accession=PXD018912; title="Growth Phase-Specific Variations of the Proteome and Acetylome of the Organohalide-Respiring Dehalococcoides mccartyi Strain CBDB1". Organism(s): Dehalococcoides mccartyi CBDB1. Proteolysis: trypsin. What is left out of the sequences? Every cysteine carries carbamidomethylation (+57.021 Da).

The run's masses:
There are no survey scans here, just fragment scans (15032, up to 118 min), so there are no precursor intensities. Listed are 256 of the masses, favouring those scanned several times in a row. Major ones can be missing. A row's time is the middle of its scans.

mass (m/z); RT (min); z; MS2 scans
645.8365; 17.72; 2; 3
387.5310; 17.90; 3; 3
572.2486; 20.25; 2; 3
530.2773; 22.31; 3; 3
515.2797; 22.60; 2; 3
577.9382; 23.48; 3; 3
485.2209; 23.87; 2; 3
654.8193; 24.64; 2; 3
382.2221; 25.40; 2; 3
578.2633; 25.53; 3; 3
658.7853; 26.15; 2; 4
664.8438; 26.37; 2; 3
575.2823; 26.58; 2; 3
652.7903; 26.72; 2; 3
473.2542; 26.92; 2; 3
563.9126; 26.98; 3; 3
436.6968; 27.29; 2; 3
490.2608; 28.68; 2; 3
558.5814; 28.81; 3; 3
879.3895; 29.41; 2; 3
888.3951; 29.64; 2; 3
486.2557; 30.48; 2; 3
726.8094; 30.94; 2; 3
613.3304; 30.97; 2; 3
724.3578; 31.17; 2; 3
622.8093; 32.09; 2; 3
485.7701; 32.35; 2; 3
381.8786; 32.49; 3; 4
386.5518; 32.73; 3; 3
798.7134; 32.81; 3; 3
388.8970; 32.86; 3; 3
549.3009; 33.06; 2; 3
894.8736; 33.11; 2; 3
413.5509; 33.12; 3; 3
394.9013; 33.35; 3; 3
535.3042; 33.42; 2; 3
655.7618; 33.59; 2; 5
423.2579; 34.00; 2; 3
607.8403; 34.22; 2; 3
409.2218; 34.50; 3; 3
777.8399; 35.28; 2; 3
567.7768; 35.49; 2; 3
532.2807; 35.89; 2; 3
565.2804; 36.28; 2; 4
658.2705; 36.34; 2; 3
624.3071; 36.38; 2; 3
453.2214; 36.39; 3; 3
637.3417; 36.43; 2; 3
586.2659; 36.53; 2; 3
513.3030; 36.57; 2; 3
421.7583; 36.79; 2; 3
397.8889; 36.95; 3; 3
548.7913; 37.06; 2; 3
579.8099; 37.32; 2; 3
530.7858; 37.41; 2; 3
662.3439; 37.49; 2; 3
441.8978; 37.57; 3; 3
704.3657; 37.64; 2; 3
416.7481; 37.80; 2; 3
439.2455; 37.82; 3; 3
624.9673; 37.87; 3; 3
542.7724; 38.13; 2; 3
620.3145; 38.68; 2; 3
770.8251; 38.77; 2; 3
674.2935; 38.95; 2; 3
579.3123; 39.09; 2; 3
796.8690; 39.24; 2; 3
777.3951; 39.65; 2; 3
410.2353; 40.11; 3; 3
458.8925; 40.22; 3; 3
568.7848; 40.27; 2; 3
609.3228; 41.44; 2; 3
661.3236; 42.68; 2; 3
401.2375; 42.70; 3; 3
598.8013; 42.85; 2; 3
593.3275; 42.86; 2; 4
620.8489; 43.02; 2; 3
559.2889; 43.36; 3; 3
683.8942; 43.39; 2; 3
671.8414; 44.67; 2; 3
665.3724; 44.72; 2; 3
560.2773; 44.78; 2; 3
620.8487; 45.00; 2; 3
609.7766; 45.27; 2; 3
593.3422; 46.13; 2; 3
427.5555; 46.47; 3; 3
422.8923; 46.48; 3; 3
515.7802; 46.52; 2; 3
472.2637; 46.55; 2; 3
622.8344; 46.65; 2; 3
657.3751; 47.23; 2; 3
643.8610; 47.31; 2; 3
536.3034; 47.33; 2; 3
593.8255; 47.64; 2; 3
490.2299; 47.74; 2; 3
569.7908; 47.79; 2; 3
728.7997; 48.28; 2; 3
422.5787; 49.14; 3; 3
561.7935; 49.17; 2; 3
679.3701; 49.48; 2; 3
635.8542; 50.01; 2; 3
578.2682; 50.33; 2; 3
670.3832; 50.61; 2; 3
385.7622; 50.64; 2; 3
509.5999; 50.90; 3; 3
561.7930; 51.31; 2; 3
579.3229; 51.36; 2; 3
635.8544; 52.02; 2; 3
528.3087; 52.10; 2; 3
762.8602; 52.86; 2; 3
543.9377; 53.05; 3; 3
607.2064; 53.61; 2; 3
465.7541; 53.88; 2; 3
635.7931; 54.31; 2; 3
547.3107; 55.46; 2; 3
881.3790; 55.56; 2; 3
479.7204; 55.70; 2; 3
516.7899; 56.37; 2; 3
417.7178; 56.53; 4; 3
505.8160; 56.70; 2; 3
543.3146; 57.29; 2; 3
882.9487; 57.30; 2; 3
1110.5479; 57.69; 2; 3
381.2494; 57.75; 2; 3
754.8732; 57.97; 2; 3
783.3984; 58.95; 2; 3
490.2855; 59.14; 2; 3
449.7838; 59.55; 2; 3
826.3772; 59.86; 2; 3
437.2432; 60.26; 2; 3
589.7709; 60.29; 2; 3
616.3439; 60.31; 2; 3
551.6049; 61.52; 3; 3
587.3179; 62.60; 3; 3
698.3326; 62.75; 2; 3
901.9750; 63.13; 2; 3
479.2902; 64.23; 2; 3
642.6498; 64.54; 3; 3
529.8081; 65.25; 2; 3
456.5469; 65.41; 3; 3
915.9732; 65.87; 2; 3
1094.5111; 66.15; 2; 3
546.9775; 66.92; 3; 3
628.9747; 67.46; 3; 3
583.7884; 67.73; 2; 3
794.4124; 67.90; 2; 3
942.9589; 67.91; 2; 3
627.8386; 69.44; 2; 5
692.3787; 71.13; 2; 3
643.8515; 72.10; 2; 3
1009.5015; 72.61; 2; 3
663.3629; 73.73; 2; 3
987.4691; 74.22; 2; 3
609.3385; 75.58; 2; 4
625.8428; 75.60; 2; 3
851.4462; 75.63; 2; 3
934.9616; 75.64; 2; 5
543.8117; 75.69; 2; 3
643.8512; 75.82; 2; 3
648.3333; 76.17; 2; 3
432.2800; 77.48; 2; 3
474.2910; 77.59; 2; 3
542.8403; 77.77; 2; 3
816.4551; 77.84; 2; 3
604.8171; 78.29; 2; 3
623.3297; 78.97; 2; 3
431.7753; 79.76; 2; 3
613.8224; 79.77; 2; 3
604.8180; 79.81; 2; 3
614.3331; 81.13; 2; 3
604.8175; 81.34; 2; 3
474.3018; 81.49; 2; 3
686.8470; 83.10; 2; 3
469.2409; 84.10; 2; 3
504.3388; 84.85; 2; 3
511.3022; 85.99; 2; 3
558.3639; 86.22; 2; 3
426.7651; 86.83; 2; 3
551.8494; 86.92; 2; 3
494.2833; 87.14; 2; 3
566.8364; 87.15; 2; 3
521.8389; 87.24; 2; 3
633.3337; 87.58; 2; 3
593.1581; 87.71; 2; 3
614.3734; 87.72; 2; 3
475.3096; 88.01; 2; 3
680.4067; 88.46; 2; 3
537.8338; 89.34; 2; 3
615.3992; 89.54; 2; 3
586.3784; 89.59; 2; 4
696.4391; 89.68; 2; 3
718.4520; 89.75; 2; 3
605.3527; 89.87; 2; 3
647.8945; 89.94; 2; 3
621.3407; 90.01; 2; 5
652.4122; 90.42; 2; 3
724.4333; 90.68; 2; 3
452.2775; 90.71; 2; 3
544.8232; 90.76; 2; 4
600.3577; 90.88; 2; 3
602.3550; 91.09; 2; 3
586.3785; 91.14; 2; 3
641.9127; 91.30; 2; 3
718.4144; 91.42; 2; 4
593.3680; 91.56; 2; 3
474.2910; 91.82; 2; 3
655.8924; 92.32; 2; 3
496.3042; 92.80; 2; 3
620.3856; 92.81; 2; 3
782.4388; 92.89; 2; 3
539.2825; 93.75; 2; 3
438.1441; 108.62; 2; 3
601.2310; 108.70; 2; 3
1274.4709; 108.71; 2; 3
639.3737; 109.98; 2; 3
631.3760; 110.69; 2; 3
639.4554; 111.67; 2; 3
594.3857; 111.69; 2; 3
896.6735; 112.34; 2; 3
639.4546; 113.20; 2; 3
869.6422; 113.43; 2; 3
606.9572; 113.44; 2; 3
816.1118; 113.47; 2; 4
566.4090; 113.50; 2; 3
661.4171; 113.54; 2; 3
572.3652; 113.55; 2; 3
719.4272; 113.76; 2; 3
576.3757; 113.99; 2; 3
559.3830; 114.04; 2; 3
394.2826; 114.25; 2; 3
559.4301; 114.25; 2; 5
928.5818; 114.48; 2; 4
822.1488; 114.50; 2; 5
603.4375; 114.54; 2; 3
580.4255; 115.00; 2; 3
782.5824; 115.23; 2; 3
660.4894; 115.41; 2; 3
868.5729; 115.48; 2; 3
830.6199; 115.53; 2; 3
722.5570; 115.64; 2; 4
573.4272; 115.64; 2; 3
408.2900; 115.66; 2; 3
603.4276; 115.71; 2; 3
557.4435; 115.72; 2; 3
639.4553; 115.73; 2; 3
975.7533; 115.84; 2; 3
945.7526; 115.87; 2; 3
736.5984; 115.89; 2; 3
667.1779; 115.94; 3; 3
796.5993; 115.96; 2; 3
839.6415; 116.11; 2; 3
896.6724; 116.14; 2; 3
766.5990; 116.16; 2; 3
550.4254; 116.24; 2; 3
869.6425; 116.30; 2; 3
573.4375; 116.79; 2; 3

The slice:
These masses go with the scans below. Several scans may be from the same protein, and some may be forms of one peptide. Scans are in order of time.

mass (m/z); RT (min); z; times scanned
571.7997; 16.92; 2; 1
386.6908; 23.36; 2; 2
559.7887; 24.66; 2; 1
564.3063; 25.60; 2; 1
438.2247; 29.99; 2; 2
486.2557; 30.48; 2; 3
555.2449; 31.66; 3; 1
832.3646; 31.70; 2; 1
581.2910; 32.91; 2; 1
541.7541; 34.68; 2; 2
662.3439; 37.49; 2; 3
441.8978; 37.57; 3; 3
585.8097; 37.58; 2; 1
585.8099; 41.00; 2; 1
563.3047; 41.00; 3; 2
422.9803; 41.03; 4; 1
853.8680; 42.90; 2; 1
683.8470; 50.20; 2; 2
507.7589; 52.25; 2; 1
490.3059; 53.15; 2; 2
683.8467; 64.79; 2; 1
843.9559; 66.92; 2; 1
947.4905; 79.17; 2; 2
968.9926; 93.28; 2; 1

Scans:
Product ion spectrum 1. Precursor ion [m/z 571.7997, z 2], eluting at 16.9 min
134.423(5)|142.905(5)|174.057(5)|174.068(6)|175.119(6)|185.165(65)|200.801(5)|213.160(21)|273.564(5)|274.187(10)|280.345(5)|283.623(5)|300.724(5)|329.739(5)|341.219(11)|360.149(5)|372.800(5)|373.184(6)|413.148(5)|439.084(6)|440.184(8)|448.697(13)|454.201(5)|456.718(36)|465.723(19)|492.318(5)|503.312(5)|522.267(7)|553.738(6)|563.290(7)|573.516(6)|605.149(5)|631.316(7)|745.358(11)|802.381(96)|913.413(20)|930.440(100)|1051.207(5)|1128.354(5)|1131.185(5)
Top hit: VIQGNNNEVR (high, 99%)
Protein: Chaperone protein DnaK (dnaK, Q3ZYV1)
Assigned peaks:
175.119  y1
274.187  y2
631.316  y5
745.358  y6
373.184  y6^2
802.381  y7
930.440  y8
465.723  y8^2
522.267  y9^2
213.160  b2
341.219  b3
913.413  y8-17
456.718  y8-18^2
185.165  a2
563.290  precursor-17^2

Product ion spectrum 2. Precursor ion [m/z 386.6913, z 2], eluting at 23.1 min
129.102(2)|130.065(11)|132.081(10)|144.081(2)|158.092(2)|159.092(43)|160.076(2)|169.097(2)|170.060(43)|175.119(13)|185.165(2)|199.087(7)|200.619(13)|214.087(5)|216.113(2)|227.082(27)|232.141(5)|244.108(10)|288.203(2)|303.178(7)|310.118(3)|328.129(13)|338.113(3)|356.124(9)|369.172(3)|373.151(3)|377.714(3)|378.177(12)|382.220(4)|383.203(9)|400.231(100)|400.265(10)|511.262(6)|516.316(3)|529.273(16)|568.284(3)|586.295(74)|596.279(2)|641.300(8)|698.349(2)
Top hit: WGEPAGR (high, 99%)
Protein: Chaperone protein DnaK (dnaK, Q3ZYV1)
Assigned peaks:
175.119  y1
232.141  y2
303.178  y3
400.231  y4
200.619  y4^2
529.273  y5
586.295  y6
244.108  b2
373.151  b3
158.092  y1-17
382.220  y4-18
383.203  y4-17
511.262  y5-18
568.284  y6-18
216.113  a2
378.177  precursor-17^2
169.097  PA internal
159.092  imm. W

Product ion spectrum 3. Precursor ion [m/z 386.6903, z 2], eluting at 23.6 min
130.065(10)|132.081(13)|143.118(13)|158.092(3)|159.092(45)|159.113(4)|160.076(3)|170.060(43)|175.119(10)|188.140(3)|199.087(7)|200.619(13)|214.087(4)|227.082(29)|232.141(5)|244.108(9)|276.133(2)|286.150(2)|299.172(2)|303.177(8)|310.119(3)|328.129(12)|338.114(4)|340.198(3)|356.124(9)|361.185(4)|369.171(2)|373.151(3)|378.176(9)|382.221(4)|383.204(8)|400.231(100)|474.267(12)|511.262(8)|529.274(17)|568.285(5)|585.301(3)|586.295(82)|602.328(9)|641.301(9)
Same precursor as scan 2. Shared peaks include that scan's b3, y1, y2, y3, y4, y4^2, y5 and y6.
Top hit: WGEPAGR (high, 99%)
Protein: Chaperone protein DnaK (dnaK, Q3ZYV1)
Assigned peaks:
175.119  y1
232.141  y2
303.177  y3
400.231  y4
200.619  y4^2
529.274  y5
586.295  y6
244.108  b2
373.151  b3
158.092  y1-17
286.150  y3-17
382.221  y4-18
383.204  y4-17
511.262  y5-18
568.285  y6-18
378.176  precursor-17^2
159.092  imm. W

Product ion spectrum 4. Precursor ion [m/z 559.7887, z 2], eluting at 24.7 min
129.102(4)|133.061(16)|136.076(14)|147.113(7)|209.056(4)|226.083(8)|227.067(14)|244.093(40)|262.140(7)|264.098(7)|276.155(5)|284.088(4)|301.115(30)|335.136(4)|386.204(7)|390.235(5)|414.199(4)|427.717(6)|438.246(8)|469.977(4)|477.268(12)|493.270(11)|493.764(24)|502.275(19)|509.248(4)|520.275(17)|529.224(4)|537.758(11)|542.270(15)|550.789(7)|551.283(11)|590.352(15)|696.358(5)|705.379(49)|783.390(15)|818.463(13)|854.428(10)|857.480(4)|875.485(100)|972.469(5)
Top hit: DQGIDLSKDK (high, 99%)
Protein: Chaperone protein DnaK (dnaK, Q3ZYV1)
Assigned peaks:
147.113  y1
262.140  y2
390.235  y3
477.268  y4
590.352  y5
705.379  y6
818.463  y7
875.485  y8
438.246  y8^2
502.275  y9^2
244.093  b2
301.115  b3
414.199  b4
529.224  b5
972.469  b9
129.102  y1-18
857.480  y8-18
493.270  y9-18^2
493.764  y9-17^2
226.083  b2-18
227.067  b2-17
284.088  b3-17
386.204  a4
550.789  precursor-18^2

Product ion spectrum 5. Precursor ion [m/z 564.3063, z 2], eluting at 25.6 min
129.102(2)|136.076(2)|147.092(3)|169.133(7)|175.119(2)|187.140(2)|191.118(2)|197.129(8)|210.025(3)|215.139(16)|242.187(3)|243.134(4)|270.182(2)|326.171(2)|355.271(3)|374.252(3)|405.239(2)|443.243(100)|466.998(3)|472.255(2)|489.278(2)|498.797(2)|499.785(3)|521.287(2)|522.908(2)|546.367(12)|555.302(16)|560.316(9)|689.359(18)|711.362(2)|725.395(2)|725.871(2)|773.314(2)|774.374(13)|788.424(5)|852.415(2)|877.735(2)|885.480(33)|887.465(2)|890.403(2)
Top hit: ELPVEADAKR (high, 99%)
Protein: Chaperone protein DnaK (dnaK, Q3ZYV1)
Assigned peaks:
175.119  y1
374.252  y3
489.278  y4
560.316  y5
689.359  y6
788.424  y7
885.480  y8
443.243  y8^2
499.785  y9^2
243.134  b2
472.255  y4-17
215.139  a2
555.302  precursor-18^2
169.133  PV-28 internal
197.129  PV internal
326.171  PVE internal

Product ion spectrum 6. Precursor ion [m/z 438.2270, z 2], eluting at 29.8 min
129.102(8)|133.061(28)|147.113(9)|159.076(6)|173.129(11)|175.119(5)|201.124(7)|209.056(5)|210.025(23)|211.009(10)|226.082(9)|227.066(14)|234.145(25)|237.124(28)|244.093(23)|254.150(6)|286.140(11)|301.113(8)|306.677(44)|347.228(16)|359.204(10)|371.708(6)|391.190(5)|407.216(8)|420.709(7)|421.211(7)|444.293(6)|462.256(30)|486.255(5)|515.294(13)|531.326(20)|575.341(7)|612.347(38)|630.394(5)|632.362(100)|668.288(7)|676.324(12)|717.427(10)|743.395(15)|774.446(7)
Against scan 4, the neutral mass is about 243.12 Da lighter. Recurring here: scan 4's b2, b3 and y1. Moved by the same mass: scan 4's y4 to 234.145 (y2 here), y5 to 347.228 (y3 here), y6 to 462.256 (y4 here), y7 to 575.341 (y5 here), y8 to 632.362 (y6 here).
Top hit: DQGIDLSK (high, 99%)
Protein: Chaperone protein DnaK (dnaK, Q3ZYV1)
Assigned peaks:
147.113  y1
234.145  y2
347.228  y3
462.256  y4
575.341  y5
632.362  y6
244.093  b2
301.113  b3
129.102  y1-18
743.395  y7-17
371.708  y7-18^2
226.082  b2-18
227.066  b2-17
173.129  LS-28 internal
201.124  LS internal
286.140  GID internal
Probably mixed in: TGSVSGLVR (2+), giving b2 159.076, y1 175.119, y4 444.293, y5 531.326, y6 630.394, y7 717.427, y8 774.446

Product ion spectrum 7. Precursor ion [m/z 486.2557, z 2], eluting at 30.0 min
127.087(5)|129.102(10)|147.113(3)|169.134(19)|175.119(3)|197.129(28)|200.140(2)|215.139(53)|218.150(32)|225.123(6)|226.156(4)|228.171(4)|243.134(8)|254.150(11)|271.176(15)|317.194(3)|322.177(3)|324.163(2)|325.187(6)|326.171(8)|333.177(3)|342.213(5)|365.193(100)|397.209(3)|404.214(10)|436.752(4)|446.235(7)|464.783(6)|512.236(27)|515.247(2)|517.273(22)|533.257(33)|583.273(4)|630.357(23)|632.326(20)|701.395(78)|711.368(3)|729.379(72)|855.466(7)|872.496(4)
Against scan 5, the neutral mass is about 156.10 Da lighter. The peaks in common include scan 5's b2. Shifted by that mass: that scan's y3 to 218.150 (y2 here), y4 to 333.177 (y3 here), y5 to 404.214 (y4 here), y6 to 533.257 (y5 here), y7 to 632.326 (y6 here).
Top hit: ELPVEADAK (high, 99%)
Protein: Chaperone protein DnaK (dnaK, Q3ZYV1)
Assigned peaks:
147.113  y1
218.150  y2
333.177  y3
404.214  y4
533.257  y5
632.326  y6
729.379  y7
365.193  y7^2
243.134  b2
129.102  y1-18
200.140  y2-18
515.247  y5-18
711.368  y7-18
225.123  b2-18
322.177  b3-18
215.139  a2
169.134  PV-28 internal
197.129  PV internal
326.171  PVE internal
397.209  PVEA internal
512.236  PVEAD internal
583.273  PVEADA internal

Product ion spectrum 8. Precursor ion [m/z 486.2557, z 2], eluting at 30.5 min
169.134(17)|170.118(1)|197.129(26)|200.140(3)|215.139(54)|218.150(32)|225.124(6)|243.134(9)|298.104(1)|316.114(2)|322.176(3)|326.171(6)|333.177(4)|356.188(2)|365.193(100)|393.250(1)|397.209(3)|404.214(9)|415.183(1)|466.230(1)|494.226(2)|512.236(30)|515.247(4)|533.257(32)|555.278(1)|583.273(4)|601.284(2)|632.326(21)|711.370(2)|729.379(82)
The same precursor as scan 7. Shared peaks include that scan's b2, y2, y3, y4, y5, y6, y7 and y7^2.
Top hit: ELPVEADAK (high, 99%)
Protein: Chaperone protein DnaK (dnaK, Q3ZYV1)
Assigned peaks:
218.150  y2
333.177  y3
404.214  y4
533.257  y5
632.326  y6
729.379  y7
365.193  y7^2
243.134  b2
200.140  y2-18
515.247  y5-18
711.370  y7-18
356.188  y7-18^2
225.124  b2-18
322.176  b3-18
215.139  a2
169.134  PV-28 internal
197.129  PV internal
298.104  EAD-18 internal
316.114  EAD internal
326.171  PVE internal
397.209  PVEA internal
415.183  VEAD internal
512.236  PVEAD internal
583.273  PVEADA internal

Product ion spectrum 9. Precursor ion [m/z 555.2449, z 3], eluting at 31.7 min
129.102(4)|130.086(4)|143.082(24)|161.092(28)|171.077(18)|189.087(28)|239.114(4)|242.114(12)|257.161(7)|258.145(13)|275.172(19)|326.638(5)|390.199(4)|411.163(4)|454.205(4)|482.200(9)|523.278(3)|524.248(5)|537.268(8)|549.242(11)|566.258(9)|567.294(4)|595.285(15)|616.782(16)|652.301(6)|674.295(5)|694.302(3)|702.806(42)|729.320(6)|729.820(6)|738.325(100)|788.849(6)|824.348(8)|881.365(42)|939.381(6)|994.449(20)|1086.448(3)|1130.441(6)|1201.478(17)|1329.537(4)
Top hit: STAGDTHLGGDDFDQK (high, 99%)
Protein: Chaperone protein DnaK (dnaK, Q3ZYV1)
Assigned peaks:
275.172  y2
390.199  y3
537.268  y4
652.301  y5
824.348  y7
881.365  y8
994.449  y9
566.258  y10^2
616.782  y11^2
674.295  y12^2
702.806  y13^2
738.325  y14^2
788.849  y15^2
189.087  b2
129.102  y1-18
130.086  y1-17
257.161  y2-18
258.145  y2-17
729.320  y14-18^2
171.077  b2-18
242.114  b3-18
326.638  b7-18^2
161.092  a2
549.242  precursor-18^3
239.114  TH internal
411.163  GDTH internal
729.820  y14-18^2 M+1

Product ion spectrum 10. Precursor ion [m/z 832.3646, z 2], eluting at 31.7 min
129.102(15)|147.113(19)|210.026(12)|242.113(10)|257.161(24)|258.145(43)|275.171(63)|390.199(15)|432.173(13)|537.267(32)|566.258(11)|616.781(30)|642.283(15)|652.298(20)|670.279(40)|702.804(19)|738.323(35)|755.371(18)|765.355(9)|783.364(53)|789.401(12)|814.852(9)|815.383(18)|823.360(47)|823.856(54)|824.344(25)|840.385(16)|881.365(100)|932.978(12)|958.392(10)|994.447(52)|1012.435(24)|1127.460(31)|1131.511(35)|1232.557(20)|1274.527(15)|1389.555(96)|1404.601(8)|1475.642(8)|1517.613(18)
Same neutral mass as scan 9, in a different charge state and at about the same time. Recurring here: that scan's y5, y7, y8, y9, y10^2, y11^2, y13^2 and y14^2.
Top hit: STAGDTHLGGDDFDQK (high, 99%)
Protein: Chaperone protein DnaK (dnaK, Q3ZYV1)
Assigned peaks:
147.113  y1
275.171  y2
390.199  y3
537.267  y4
652.298  y5
824.344  y7
881.365  y8
994.447  y9
1131.511  y10
566.258  y10^2
1232.557  y11
616.781  y11^2
1404.601  y13
702.804  y13^2
1475.642  y14
738.323  y14^2
432.173  b5
670.279  b7
783.364  b8
840.385  b9
1012.435  b11
1127.460  b12
1274.527  b13
1389.555  b14
1517.613  b15
129.102  y1-18
257.161  y2-18
258.145  y2-17
242.113  b3-18
765.355  b8-18
642.283  a7
755.371  a8
823.360  precursor-18^2
823.856  precursor-17^2

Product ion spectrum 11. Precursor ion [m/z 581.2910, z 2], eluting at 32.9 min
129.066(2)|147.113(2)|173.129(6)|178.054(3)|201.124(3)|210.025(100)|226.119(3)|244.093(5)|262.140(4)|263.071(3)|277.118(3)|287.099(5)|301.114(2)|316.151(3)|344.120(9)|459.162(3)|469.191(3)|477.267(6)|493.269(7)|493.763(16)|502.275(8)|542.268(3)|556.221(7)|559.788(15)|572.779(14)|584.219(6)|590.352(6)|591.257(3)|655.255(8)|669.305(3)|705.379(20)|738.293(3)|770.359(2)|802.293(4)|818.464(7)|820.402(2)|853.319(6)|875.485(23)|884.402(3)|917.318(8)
Against scan 4, the neutral mass is about 43.00 Da heavier. Recurring here: that scan's y1, y2, y4, y5, y6, y7, y8 and y9^2. Shifted by that mass: that scan's b2 to 287.099, b3 to 344.120.
Top hit: (carb)-DQGIDLSKDK (fairly high, 85%); none of these (very low, 15%)
Protein: Chaperone protein DnaK (dnaK, Q3ZYV1)
Assigned peaks:
147.113  y1
262.140  y2
477.267  y4
590.352  y5
705.379  y6
818.464  y7
875.485  y8
502.275  y9^2
287.099  b2
344.120  b3
493.269  y9-18^2
493.763  y9-17^2
572.779  precursor-17^2
316.151  DLS internal

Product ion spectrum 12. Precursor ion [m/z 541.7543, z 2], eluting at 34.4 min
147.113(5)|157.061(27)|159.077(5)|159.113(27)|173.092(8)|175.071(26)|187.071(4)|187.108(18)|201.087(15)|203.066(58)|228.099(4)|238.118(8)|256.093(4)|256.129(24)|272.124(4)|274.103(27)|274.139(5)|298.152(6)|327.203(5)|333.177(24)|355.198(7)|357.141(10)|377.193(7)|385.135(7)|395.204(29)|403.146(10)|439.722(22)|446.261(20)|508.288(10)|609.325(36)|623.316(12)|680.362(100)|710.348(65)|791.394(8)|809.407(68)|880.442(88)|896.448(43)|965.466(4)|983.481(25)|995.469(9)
Top hit: SDAEAYLGEK (high, 99%)
Protein: Chaperone protein DnaK (dnaK, Q3ZYV1)
Assigned peaks:
147.113  y1
333.177  y3
446.261  y4
609.325  y5
680.362  y6
809.407  y7
880.442  y8
995.469  y9
203.066  b2
274.103  b3
403.146  b4
791.394  y7-18
256.093  b3-18
385.135  b4-18
175.071  a2
159.077  DA-28 internal
173.092  AE-28 internal
187.071  DA internal
201.087  AE internal
272.124  AEA internal

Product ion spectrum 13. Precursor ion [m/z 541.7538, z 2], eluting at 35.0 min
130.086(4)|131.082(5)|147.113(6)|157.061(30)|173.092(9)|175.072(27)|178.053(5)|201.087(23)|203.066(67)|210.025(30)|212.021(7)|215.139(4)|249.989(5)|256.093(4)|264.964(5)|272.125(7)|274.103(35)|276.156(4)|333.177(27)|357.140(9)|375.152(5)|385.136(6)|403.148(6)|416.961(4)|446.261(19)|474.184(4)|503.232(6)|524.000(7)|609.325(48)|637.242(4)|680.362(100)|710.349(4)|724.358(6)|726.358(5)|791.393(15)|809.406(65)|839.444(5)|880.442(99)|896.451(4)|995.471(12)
The same precursor as scan 12. Recurring here: that scan's y1, y3, y4, y5, y6, y7, y8 and y9.
Top hit: SDAEAYLGEK (high, 99%)
Protein: Chaperone protein DnaK (dnaK, Q3ZYV1)
Assigned peaks:
147.113  y1
276.156  y2
333.177  y3
446.261  y4
609.325  y5
680.362  y6
809.406  y7
880.442  y8
995.471  y9
203.066  b2
274.103  b3
403.148  b4
474.184  b5
637.242  b6
130.086  y1-17
791.393  y7-18
256.093  b3-18
385.136  b4-18
175.072  a2
375.152  a4
173.092  AE-28 internal
201.087  AE internal
272.125  AEA internal

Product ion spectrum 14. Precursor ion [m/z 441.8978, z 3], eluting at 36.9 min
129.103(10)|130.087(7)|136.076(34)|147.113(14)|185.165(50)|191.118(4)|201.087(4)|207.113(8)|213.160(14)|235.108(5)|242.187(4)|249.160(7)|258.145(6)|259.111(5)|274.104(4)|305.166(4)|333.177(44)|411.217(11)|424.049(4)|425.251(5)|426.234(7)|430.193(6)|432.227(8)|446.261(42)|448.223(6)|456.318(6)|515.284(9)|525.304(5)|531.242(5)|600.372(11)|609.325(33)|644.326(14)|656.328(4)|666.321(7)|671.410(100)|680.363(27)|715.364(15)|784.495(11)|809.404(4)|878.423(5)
Relative to scan 12, this peptide measures about 241.18 Da heavier. The peaks in common include that scan's y1, y3, y4, y5, y6 and y7. Shifted by that mass: scan 12's b3 to 515.284 (b5 here), b4 to 644.326 (b6 here).
Top hit: LKSDAEAYLGEK (high, 99%)
Protein: Chaperone protein DnaK (dnaK, Q3ZYV1)
Assigned peaks:
147.113  y1
333.177  y3
446.261  y4
609.325  y5
305.166  y5^2
680.363  y6
809.404  y7
242.187  b2
515.284  b5
258.145  b5^2
644.326  b6
715.364  b7
878.423  b8
129.103  y1-18
130.087  y1-17
426.234  b4-18
201.087  AE internal
207.113  AY-28 internal
235.108  AY internal
274.104  SDA internal
136.076  imm. Y
Probably mixed in: VIAGSPLVK (2+), giving b2 213.160, y4 456.318, b6 525.304, y6 600.372, y7 671.410, y8 784.495

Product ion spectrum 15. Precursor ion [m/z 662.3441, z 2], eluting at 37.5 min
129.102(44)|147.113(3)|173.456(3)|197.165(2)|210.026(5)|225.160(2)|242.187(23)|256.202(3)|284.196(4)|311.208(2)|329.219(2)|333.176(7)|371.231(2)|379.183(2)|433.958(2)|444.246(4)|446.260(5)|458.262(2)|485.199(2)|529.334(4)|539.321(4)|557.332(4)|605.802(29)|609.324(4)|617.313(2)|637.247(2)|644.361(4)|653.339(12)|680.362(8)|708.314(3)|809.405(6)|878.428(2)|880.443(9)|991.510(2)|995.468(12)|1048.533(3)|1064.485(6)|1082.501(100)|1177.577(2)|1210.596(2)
The same neutral mass as scan 14, in a different charge state. Shared peaks include scan 14's b2, b8, y1, y3, y4, y5, y6 and y7.
Top hit: LKSDAEAYLGEK (high, 99%)
Protein: Chaperone protein DnaK (dnaK, Q3ZYV1)
Assigned peaks:
147.113  y1
333.176  y3
446.260  y4
609.324  y5
680.362  y6
809.405  y7
880.443  y8
995.468  y9
1082.501  y10
1210.596  y11
605.802  y11^2
242.187  b2
329.219  b3
444.246  b4
878.428  b8
991.510  b9
1048.533  b10
1177.577  b11
129.102  y1-18
1064.485  y10-18
225.160  b2-17
311.208  b3-18
653.339  precursor-18^2

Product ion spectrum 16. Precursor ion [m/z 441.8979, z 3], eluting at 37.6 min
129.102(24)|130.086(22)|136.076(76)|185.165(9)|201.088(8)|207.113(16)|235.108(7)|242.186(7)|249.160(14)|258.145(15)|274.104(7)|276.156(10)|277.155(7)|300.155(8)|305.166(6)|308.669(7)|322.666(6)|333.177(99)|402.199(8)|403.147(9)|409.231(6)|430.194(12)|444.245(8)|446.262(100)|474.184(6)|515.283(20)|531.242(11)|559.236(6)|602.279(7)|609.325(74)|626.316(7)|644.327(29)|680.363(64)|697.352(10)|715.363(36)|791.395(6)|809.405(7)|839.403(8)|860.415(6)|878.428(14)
The same precursor as scan 14. The peaks in common include scan 14's b7, b8, y3, y4, y5, y5^2, y6 and y7.
Top hit: LKSDAEAYLGEK (high, 99%)
Protein: Chaperone protein DnaK (dnaK, Q3ZYV1)
Assigned peaks:
276.156  y2
333.177  y3
446.262  y4
609.325  y5
305.166  y5^2
680.363  y6
809.405  y7
242.186  b2
444.245  b4
515.283  b5
258.145  b5^2
644.327  b6
322.666  b6^2
715.363  b7
878.428  b8
129.102  y1-18
130.086  y1-17
791.395  y7-18
626.316  b6-18
697.352  b7-18
860.415  b8-18
201.088  AE internal
207.113  AY-28 internal
235.108  AY internal
249.160  YL-28 internal
274.104  SDA internal
277.155  YL internal
300.155  LGE internal
402.199  KSDA internal
403.147  SDAE internal
136.076  imm. Y

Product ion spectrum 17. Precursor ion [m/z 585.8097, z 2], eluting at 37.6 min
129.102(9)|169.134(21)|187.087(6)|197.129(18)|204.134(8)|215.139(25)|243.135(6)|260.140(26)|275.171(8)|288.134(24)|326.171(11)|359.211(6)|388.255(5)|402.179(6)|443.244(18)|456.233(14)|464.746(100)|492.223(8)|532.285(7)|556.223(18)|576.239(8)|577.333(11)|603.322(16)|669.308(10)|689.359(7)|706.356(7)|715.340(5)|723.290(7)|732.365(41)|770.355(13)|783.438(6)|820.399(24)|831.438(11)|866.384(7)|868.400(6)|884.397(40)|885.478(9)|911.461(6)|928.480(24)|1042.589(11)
Against scan 5, the neutral mass is about 43.01 Da heavier. Shared peaks include that scan's b2. Shifted by that mass: that scan's y4 to 532.285, y5 to 603.322, y6 to 732.365, y7 to 831.438, y8 to 928.480.
Top hit: ELPVEADAK(carb)R (fairly high, 85%); none of these (very low, 15%)
Protein: Chaperone protein DnaK (dnaK, Q3ZYV1)
Assigned peaks:
532.285  y4
603.322  y5
732.365  y6
831.438  y7
928.480  y8
464.746  y8^2
243.135  b2
715.340  y6-17
911.461  y8-17
456.233  y8-17^2
215.139  a2
169.134  PV-28 internal
197.129  PV internal
326.171  PVE internal

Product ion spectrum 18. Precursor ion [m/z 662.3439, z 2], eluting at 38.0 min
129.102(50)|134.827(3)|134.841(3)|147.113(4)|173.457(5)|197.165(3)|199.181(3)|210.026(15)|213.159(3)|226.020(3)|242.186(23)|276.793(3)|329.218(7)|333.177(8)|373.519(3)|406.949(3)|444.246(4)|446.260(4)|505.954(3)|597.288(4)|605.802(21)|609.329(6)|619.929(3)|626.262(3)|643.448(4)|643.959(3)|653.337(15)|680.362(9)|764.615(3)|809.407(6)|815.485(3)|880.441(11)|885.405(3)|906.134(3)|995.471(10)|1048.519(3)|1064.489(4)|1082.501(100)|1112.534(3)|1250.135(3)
The same precursor as scan 15. Shared peaks include scan 15's y4, y5, y6, y7, y8, y9, y10 and y11^2.
Top hit: LKSDAEAYLGEK (high, 99%)
Protein: Chaperone protein DnaK (dnaK, Q3ZYV1)
Assigned peaks:
147.113  y1
333.177  y3
446.260  y4
609.329  y5
680.362  y6
809.407  y7
880.441  y8
995.471  y9
1082.501  y10
605.802  y11^2
242.186  b2
329.218  b3
444.246  b4
129.102  y1-18
1064.489  y10-18
597.288  y11-17^2
653.337  precursor-18^2

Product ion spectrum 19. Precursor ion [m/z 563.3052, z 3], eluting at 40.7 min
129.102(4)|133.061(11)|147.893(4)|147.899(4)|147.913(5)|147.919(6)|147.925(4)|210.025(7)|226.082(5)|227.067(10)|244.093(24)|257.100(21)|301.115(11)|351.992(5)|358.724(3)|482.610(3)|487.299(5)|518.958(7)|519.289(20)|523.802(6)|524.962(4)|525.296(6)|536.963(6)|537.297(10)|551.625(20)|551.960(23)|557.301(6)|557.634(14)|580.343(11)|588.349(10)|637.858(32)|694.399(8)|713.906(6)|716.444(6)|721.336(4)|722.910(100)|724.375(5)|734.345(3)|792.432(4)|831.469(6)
Compared with scan 4, this peptide measures about 569.33 Da heavier. Shared peaks include that scan's b2 and b3. Moved by the same mass, divided by the ion's charge: that scan's y1 to 716.444 (y6 here), y2 to 831.469 (y7 here), y8^2 to 722.910 (y13^2 here).
Top hit: DQGIDLSKDKTALQR (high, 99%)
Protein: Chaperone protein DnaK (dnaK, Q3ZYV1)
Assigned peaks:
487.299  y4
588.349  y5
716.444  y6
358.724  y6^2
831.469  y7
523.802  y9^2
580.343  y10^2
637.858  y11^2
694.399  y12^2
722.910  y13^2
524.962  y14^3
244.093  b2
301.115  b3
713.906  y13-18^2
226.082  b2-18
227.067  b2-17
557.301  precursor-18^3
557.634  precursor-17^3
525.296  y14^3 M+1

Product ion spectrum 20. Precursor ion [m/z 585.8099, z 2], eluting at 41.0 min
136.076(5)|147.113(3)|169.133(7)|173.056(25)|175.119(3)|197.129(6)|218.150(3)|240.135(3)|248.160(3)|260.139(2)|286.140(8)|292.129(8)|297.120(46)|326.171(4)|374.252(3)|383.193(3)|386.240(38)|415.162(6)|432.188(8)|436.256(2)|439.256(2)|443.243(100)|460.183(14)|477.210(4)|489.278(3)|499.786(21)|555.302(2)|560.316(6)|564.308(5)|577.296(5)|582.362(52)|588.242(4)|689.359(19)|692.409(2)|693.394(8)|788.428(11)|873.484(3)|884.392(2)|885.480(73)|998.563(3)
Compared with scan 5, this peptide measures about 43.01 Da heavier. The peaks in common include that scan's y3, y4, y5, y6, y7, y8, y8^2 and y9^2. Moved by the same mass: scan 5's b2 to 286.140.
Top hit: (carb)-ELPVEADAKR (fairly high, 90%)
Protein: Chaperone protein DnaK (dnaK, Q3ZYV1)
Assigned peaks:
175.119  y1
374.252  y3
489.278  y4
560.316  y5
689.359  y6
788.428  y7
885.480  y8
443.243  y8^2
998.563  y9
499.786  y9^2
173.056  b1
286.140  b2
383.193  b3
577.296  precursor-17^2
169.133  PV-28 internal
197.129  PV internal
326.171  PVE internal
439.256  LPVE internal

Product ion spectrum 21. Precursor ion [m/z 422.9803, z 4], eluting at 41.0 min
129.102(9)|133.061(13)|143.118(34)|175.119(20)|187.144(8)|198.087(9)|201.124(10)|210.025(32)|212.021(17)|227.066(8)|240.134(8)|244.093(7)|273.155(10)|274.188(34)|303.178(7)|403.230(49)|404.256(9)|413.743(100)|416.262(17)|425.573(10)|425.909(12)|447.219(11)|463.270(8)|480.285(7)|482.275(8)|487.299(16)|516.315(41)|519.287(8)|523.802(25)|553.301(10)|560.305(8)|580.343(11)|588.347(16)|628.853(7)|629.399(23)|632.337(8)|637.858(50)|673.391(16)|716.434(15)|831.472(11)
Top hit: DQGIDLSKDKTALQR isolated at M+1 (high, 99%)
Protein: Chaperone protein DnaK (dnaK, Q3ZYV1)
Assigned peaks:
175.119  y1
303.178  y2
416.262  y3
487.299  y4
588.347  y5
831.472  y7
480.285  y8^2
523.802  y9^2
580.343  y10^2
637.858  y11^2
425.573  y11^3
463.270  y12^3
482.275  y13^3
244.093  b2
628.853  y11-18^2
227.066  b2-17
425.909  y11^3 M+1

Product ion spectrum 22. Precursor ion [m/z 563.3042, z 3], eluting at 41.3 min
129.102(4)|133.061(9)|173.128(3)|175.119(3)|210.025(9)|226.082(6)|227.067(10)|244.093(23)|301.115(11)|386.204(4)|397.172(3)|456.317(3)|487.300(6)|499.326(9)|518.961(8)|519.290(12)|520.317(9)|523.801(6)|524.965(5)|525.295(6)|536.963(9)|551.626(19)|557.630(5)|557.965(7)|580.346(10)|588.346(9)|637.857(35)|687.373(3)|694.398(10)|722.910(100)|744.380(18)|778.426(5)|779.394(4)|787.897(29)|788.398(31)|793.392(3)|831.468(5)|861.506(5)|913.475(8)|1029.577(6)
Same precursor as scan 19. The peaks in common include scan 19's y5, y7, y9^2, y10^2, y11^2, y12^2, y13^2 and y14^3.
Top hit: DQGIDLSKDKTALQR (high, 99%)
Protein: Chaperone protein DnaK (dnaK, Q3ZYV1)
Assigned peaks:
175.119  y1
487.300  y4
588.346  y5
831.468  y7
523.801  y9^2
580.346  y10^2
637.857  y11^2
694.398  y12^2
722.910  y13^2
524.965  y14^3
244.093  b2
301.115  b3
1029.577  y9-17
778.426  y14-17^2
226.082  b2-18
227.067  b2-17
397.172  b4-17
557.630  precursor-17^3
525.295  y14^3 M+1
557.965  precursor-17^3 M+1

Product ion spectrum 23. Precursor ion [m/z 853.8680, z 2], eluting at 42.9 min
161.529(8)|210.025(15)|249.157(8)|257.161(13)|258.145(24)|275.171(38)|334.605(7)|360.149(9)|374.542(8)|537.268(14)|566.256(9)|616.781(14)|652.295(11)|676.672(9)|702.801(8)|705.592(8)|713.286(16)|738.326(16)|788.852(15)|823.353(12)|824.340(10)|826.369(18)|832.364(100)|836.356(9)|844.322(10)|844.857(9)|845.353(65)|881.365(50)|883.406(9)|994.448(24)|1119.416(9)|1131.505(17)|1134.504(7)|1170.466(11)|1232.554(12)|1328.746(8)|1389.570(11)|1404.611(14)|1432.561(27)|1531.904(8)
Relative to scan 10, this peptide measures about 43.01 Da heavier. Shared peaks include that scan's y9, y10, y10^2, y11, y11^2, y13, y13^2 and y14^2. Moved by the same mass: scan 10's b7 to 713.286, b8 to 826.369, b12 to 1170.466, b14 to 1432.561.
Top hit: (carb)-STAGDTHLGGDDFDQK (fairly high, 85%); none of these (very low, 15%)
Protein: Chaperone protein DnaK (dnaK, Q3ZYV1)
Assigned peaks:
275.171  y2
537.268  y4
652.295  y5
824.340  y7
881.365  y8
994.448  y9
1131.505  y10
566.256  y10^2
1232.554  y11
616.781  y11^2
1404.611  y13
702.801  y13^2
738.326  y14^2
788.852  y15^2
360.149  b4
713.286  b7
826.369  b8
1170.466  b12
1432.561  b14
257.161  y2-18
258.145  y2-17
844.857  precursor-18^2
845.353  precursor-17^2

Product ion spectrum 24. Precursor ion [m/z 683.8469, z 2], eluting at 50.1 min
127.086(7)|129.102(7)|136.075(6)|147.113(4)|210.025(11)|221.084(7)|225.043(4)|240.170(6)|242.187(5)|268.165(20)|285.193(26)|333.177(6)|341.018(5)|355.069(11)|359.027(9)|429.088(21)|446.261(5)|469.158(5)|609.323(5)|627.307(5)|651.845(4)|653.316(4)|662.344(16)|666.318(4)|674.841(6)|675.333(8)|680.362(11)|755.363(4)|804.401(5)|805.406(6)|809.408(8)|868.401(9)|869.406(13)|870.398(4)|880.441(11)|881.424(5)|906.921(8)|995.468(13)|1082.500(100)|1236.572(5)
Against scan 15, this peptide measures about 43.01 Da heavier. Shared peaks include scan 15's y3, y4, y5, y6, y7, y8, y9 and y10. Shifted by that mass, divided by the ion's charge: scan 15's b2 to 285.193, y11^2 to 627.307.
Top hit: LK(carb)SDAEAYLGEK (fairly high, 90%)
Protein: Chaperone protein DnaK (dnaK, Q3ZYV1)
Assigned peaks:
147.113  y1
333.177  y3
446.261  y4
609.323  y5
680.362  y6
809.408  y7
880.441  y8
995.468  y9
1082.500  y10
627.307  y11^2
285.193  b2
129.102  y1-18
1236.572  y11-17
268.165  b2-17
674.841  precursor-18^2
675.333  precursor-17^2
136.075  imm. Y

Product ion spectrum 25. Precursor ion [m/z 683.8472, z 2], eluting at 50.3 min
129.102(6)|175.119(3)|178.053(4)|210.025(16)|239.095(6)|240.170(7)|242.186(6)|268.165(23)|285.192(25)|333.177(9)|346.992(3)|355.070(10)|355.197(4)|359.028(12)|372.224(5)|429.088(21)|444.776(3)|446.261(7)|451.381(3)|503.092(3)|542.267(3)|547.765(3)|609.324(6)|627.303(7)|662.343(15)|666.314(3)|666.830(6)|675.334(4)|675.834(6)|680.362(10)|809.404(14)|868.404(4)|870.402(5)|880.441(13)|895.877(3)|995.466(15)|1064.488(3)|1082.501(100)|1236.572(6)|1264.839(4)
The same precursor as scan 24 and at about the same time. Recurring here: scan 24's y4, y5, y6, y7, y8, y9, y10 and y11^2.
Top hit: LK(carb)SDAEAYLGEK (fairly high, 90%)
Protein: Chaperone protein DnaK (dnaK, Q3ZYV1)
Assigned peaks:
333.177  y3
446.261  y4
609.324  y5
680.362  y6
809.404  y7
880.441  y8
995.466  y9
1082.501  y10
627.303  y11^2
285.192  b2
372.224  b3
129.102  y1-18
1064.488  y10-18
1236.572  y11-17
268.165  b2-17
355.197  b3-17
675.334  precursor-17^2

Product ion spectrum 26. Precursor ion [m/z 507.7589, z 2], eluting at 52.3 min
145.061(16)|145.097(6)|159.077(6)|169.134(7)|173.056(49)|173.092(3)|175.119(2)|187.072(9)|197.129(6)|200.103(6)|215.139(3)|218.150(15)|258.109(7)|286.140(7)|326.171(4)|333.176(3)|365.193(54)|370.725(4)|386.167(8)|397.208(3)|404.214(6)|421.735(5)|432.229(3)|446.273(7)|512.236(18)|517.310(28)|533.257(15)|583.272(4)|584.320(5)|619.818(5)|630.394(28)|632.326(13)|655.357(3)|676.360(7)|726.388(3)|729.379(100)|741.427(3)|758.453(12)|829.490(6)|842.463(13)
Relative to scan 7, the neutral mass is about 43.01 Da heavier. Shared peaks include that scan's y2, y3, y4, y5, y6, y7 and y7^2. Moved by the same mass: that scan's b2 to 286.140.
Top hit: (carb)-ELPVEADAK (fairly high, 90%)
Protein: Chaperone protein DnaK (dnaK, Q3ZYV1)
Assigned peaks:
218.150  y2
333.176  y3
404.214  y4
533.257  y5
632.326  y6
729.379  y7
365.193  y7^2
842.463  y8
421.735  y8^2
173.056  b1
286.140  b2
145.061  a1
159.077  AD-28 internal
169.134  PV-28 internal
187.072  AD internal
197.129  PV internal
258.109  ADA internal
326.171  PVE internal
397.208  PVEA internal
512.236  PVEAD internal
583.272  PVEADA internal

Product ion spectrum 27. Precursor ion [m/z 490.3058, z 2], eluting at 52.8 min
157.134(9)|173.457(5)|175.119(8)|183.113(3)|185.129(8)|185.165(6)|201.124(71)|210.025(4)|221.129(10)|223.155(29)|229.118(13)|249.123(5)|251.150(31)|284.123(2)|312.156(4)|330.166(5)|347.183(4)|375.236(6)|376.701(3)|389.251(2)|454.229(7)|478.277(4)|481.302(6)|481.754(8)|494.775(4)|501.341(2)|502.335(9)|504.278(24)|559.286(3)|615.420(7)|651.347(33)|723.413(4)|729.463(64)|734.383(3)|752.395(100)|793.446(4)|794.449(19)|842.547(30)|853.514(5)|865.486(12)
Top hit: HLNIILTR (high, 99%)
Protein: Chaperone protein DnaK (dnaK, Q3ZYV1)
Assigned peaks:
175.119  y1
389.251  y3
502.335  y4
615.420  y5
729.463  y6
842.547  y7
251.150  b2
478.277  b4
347.183  b3-18
223.155  a2
481.302  precursor-18^2
Probably mixed in: DITFETVR (2+), giving b2 229.118, b3 330.166, y3 375.236, y4 504.278, y5 651.347, y6 752.395

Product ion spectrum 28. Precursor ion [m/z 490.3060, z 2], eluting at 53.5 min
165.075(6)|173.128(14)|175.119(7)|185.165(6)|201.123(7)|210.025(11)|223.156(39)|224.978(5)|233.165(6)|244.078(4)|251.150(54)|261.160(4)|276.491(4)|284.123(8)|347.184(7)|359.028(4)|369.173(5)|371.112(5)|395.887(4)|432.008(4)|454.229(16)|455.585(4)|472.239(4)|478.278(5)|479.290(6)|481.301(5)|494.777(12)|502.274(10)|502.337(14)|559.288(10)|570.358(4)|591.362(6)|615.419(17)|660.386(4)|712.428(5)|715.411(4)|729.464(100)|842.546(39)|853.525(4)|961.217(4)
Same precursor as scan 27. Recurring here: scan 27's b2, b4, y1, y4, y5, y6 and y7.
Top hit: HLNIILTR (high, 99%)
Protein: Chaperone protein DnaK (dnaK, Q3ZYV1)
Assigned peaks:
175.119  y1
502.337  y4
615.419  y5
729.464  y6
842.546  y7
251.150  b2
478.278  b4
591.362  b5
347.184  b3-18
223.156  a2
481.301  precursor-18^2

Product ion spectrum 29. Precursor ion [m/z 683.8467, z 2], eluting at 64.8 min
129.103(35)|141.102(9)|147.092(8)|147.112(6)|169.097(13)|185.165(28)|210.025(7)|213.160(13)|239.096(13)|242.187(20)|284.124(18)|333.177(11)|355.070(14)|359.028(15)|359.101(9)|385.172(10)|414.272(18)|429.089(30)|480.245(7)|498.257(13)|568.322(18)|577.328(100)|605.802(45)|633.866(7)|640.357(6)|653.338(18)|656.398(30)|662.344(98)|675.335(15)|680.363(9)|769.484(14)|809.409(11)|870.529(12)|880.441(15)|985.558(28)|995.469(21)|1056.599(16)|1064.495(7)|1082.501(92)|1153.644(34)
The same precursor as scan 24, but 15 min later. A modification may sit on another residue here, which would move the fragments between the two sites. Shared peaks include that scan's y1, y3, y6, y7, y8, y9 and y10.
Top hit: (carb)-LKSDAEAYLGEK (medium, 80%); LK(carb)SDAEAYLGEK (very low, 5%)
Localization is not certain.
Protein: Chaperone protein DnaK (dnaK, Q3ZYV1)
Assigned peaks, taking the likeliest candidate:
147.112  y1
333.177  y3
680.363  y6
809.409  y7
880.441  y8
995.469  y9
1082.501  y10
605.802  y11^2
1064.495  y10-18
129.103  a1
675.335  precursor-17^2

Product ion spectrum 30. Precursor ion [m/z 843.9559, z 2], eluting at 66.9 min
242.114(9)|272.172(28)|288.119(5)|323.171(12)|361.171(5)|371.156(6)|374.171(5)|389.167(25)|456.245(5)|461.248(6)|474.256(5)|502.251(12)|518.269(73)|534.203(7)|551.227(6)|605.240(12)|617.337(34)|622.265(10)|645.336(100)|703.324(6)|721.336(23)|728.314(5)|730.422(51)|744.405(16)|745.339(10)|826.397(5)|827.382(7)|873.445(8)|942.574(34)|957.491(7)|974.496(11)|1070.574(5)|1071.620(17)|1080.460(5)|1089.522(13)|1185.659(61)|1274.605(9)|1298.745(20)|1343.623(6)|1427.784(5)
Top hit: TSAEINEVILVGGQTR (low, 55%); TASEINEVILVGGQTR (low, 45%)
Another sequence also explains some of the peaks.
Protein: Chaperone protein DnaK (dnaK, Q3ZYV1), if the peptide is right
Assigned peaks, taking the likeliest candidate:
461.248  y4
518.269  y5
617.337  y6
730.422  y7
942.574  y9
1071.620  y10
1185.659  y11
1298.745  y12
1427.784  y13
389.167  b4
502.251  b5
745.339  b7
957.491  b9
1070.574  b10
242.114  b3-18
371.156  b4-18
728.314  b7-17
826.397  b8-18
827.382  b8-17
361.171  a4
474.256  a5
288.119  SAE internal
456.245  INEV internal

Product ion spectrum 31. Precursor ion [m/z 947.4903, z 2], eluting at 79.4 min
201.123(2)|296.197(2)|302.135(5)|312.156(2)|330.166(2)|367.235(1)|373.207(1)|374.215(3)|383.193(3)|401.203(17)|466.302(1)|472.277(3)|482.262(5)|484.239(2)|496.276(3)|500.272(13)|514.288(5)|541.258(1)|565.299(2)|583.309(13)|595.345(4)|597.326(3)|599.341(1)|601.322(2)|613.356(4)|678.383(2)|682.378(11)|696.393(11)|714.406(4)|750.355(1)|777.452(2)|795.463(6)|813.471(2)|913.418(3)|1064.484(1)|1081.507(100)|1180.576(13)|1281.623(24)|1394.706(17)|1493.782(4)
Top hit: VTEAVITVPAYFNDAQR (high, 99%)
Protein: Chaperone protein DnaK (dnaK, Q3ZYV1)
Assigned peaks:
374.215  y3
750.355  y6
913.418  y7
1081.507  y9
541.258  y9^2
1180.576  y10
1281.623  y11
1394.706  y12
1493.782  y13
201.123  b2
330.166  b3
401.203  b4
500.272  b5
613.356  b6
714.406  b7
813.471  b8
1064.484  y9-17
312.156  b3-18
383.193  b4-18
482.262  b5-18
595.345  b6-18
696.393  b7-18
795.463  b8-18
373.207  a4
472.277  a5
302.135  TEA internal

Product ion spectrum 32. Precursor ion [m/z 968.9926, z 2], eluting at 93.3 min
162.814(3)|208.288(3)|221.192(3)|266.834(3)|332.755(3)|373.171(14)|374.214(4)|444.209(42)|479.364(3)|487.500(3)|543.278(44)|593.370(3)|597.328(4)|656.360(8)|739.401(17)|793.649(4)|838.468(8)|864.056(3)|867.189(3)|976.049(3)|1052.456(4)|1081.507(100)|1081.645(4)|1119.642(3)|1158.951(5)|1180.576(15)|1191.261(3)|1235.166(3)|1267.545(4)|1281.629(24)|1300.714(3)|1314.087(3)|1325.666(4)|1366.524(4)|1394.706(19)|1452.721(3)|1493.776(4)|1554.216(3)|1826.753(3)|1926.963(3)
Top hit: (carb)-VTEAVITVPAYFNDAQR (low, 40%); none of these (low, 60%)
Protein: Chaperone protein DnaK (dnaK, Q3ZYV1), if the peptide is right
Assigned peaks:
374.214  y3
1081.507  y9
1180.576  y10
1281.629  y11
1394.706  y12
1493.776  y13
373.171  b3
444.209  b4
543.278  b5
656.360  b6
739.401  b7-18
838.468  b8-18

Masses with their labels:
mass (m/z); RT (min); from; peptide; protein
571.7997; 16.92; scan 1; VIQGNNNEVR; dnaK
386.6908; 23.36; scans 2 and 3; WGEPAGR; dnaK
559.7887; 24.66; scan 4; DQGIDLSKDK; dnaK
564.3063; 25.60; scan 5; ELPVEADAKR; dnaK
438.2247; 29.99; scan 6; DQGIDLSK; dnaK
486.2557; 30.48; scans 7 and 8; ELPVEADAK; dnaK
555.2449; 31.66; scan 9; STAGDTHLGGDDFDQK; dnaK
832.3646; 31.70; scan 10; STAGDTHLGGDDFDQK; dnaK
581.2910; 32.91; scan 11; (carb)-DQGIDLSKDK; dnaK
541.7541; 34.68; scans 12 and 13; SDAEAYLGEK; dnaK
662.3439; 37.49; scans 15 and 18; LKSDAEAYLGEK; dnaK
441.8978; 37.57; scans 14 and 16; LKSDAEAYLGEK; dnaK
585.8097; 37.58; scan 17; ELPVEADAK(carb)R; dnaK
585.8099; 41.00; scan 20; (carb)-ELPVEADAKR; dnaK
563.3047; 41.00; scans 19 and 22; DQGIDLSKDKTALQR; dnaK
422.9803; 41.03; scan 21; DQGIDLSKDKTALQR isolated at M+1; dnaK
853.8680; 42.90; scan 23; (carb)-STAGDTHLGGDDFDQK; dnaK
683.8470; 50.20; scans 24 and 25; LK(carb)SDAEAYLGEK; dnaK
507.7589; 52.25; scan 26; (carb)-ELPVEADAK; dnaK
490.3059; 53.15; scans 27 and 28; HLNIILTR; dnaK
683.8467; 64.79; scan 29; (carb)-LKSDAEAYLGEK (site uncertain); dnaK
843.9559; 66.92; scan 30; TSAEINEVILVGGQTR (uncertain); dnaK, if the peptide is right
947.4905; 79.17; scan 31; VTEAVITVPAYFNDAQR; dnaK
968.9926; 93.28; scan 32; (carb)-VTEAVITVPAYFNDAQR (only a guess); dnaK, if the peptide is right

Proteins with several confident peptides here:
- Scans 1, 2, 3, 4, 5, 6, 7, 8, 9, 10, 11, 12, 13, 14, 15, 16, 17, 18, 19, 20, 21, 22, 23, 24, 25, 26, 27, 28, 29 and 31: 12 peptides of Chaperone protein DnaK (dnaK, Q3ZYV1). These scans cover residues 77-93, 98-107, 128-156, 220-235, 247-261 and 295-302 of its 636 residues. Scans 30 and 32 may belong here too.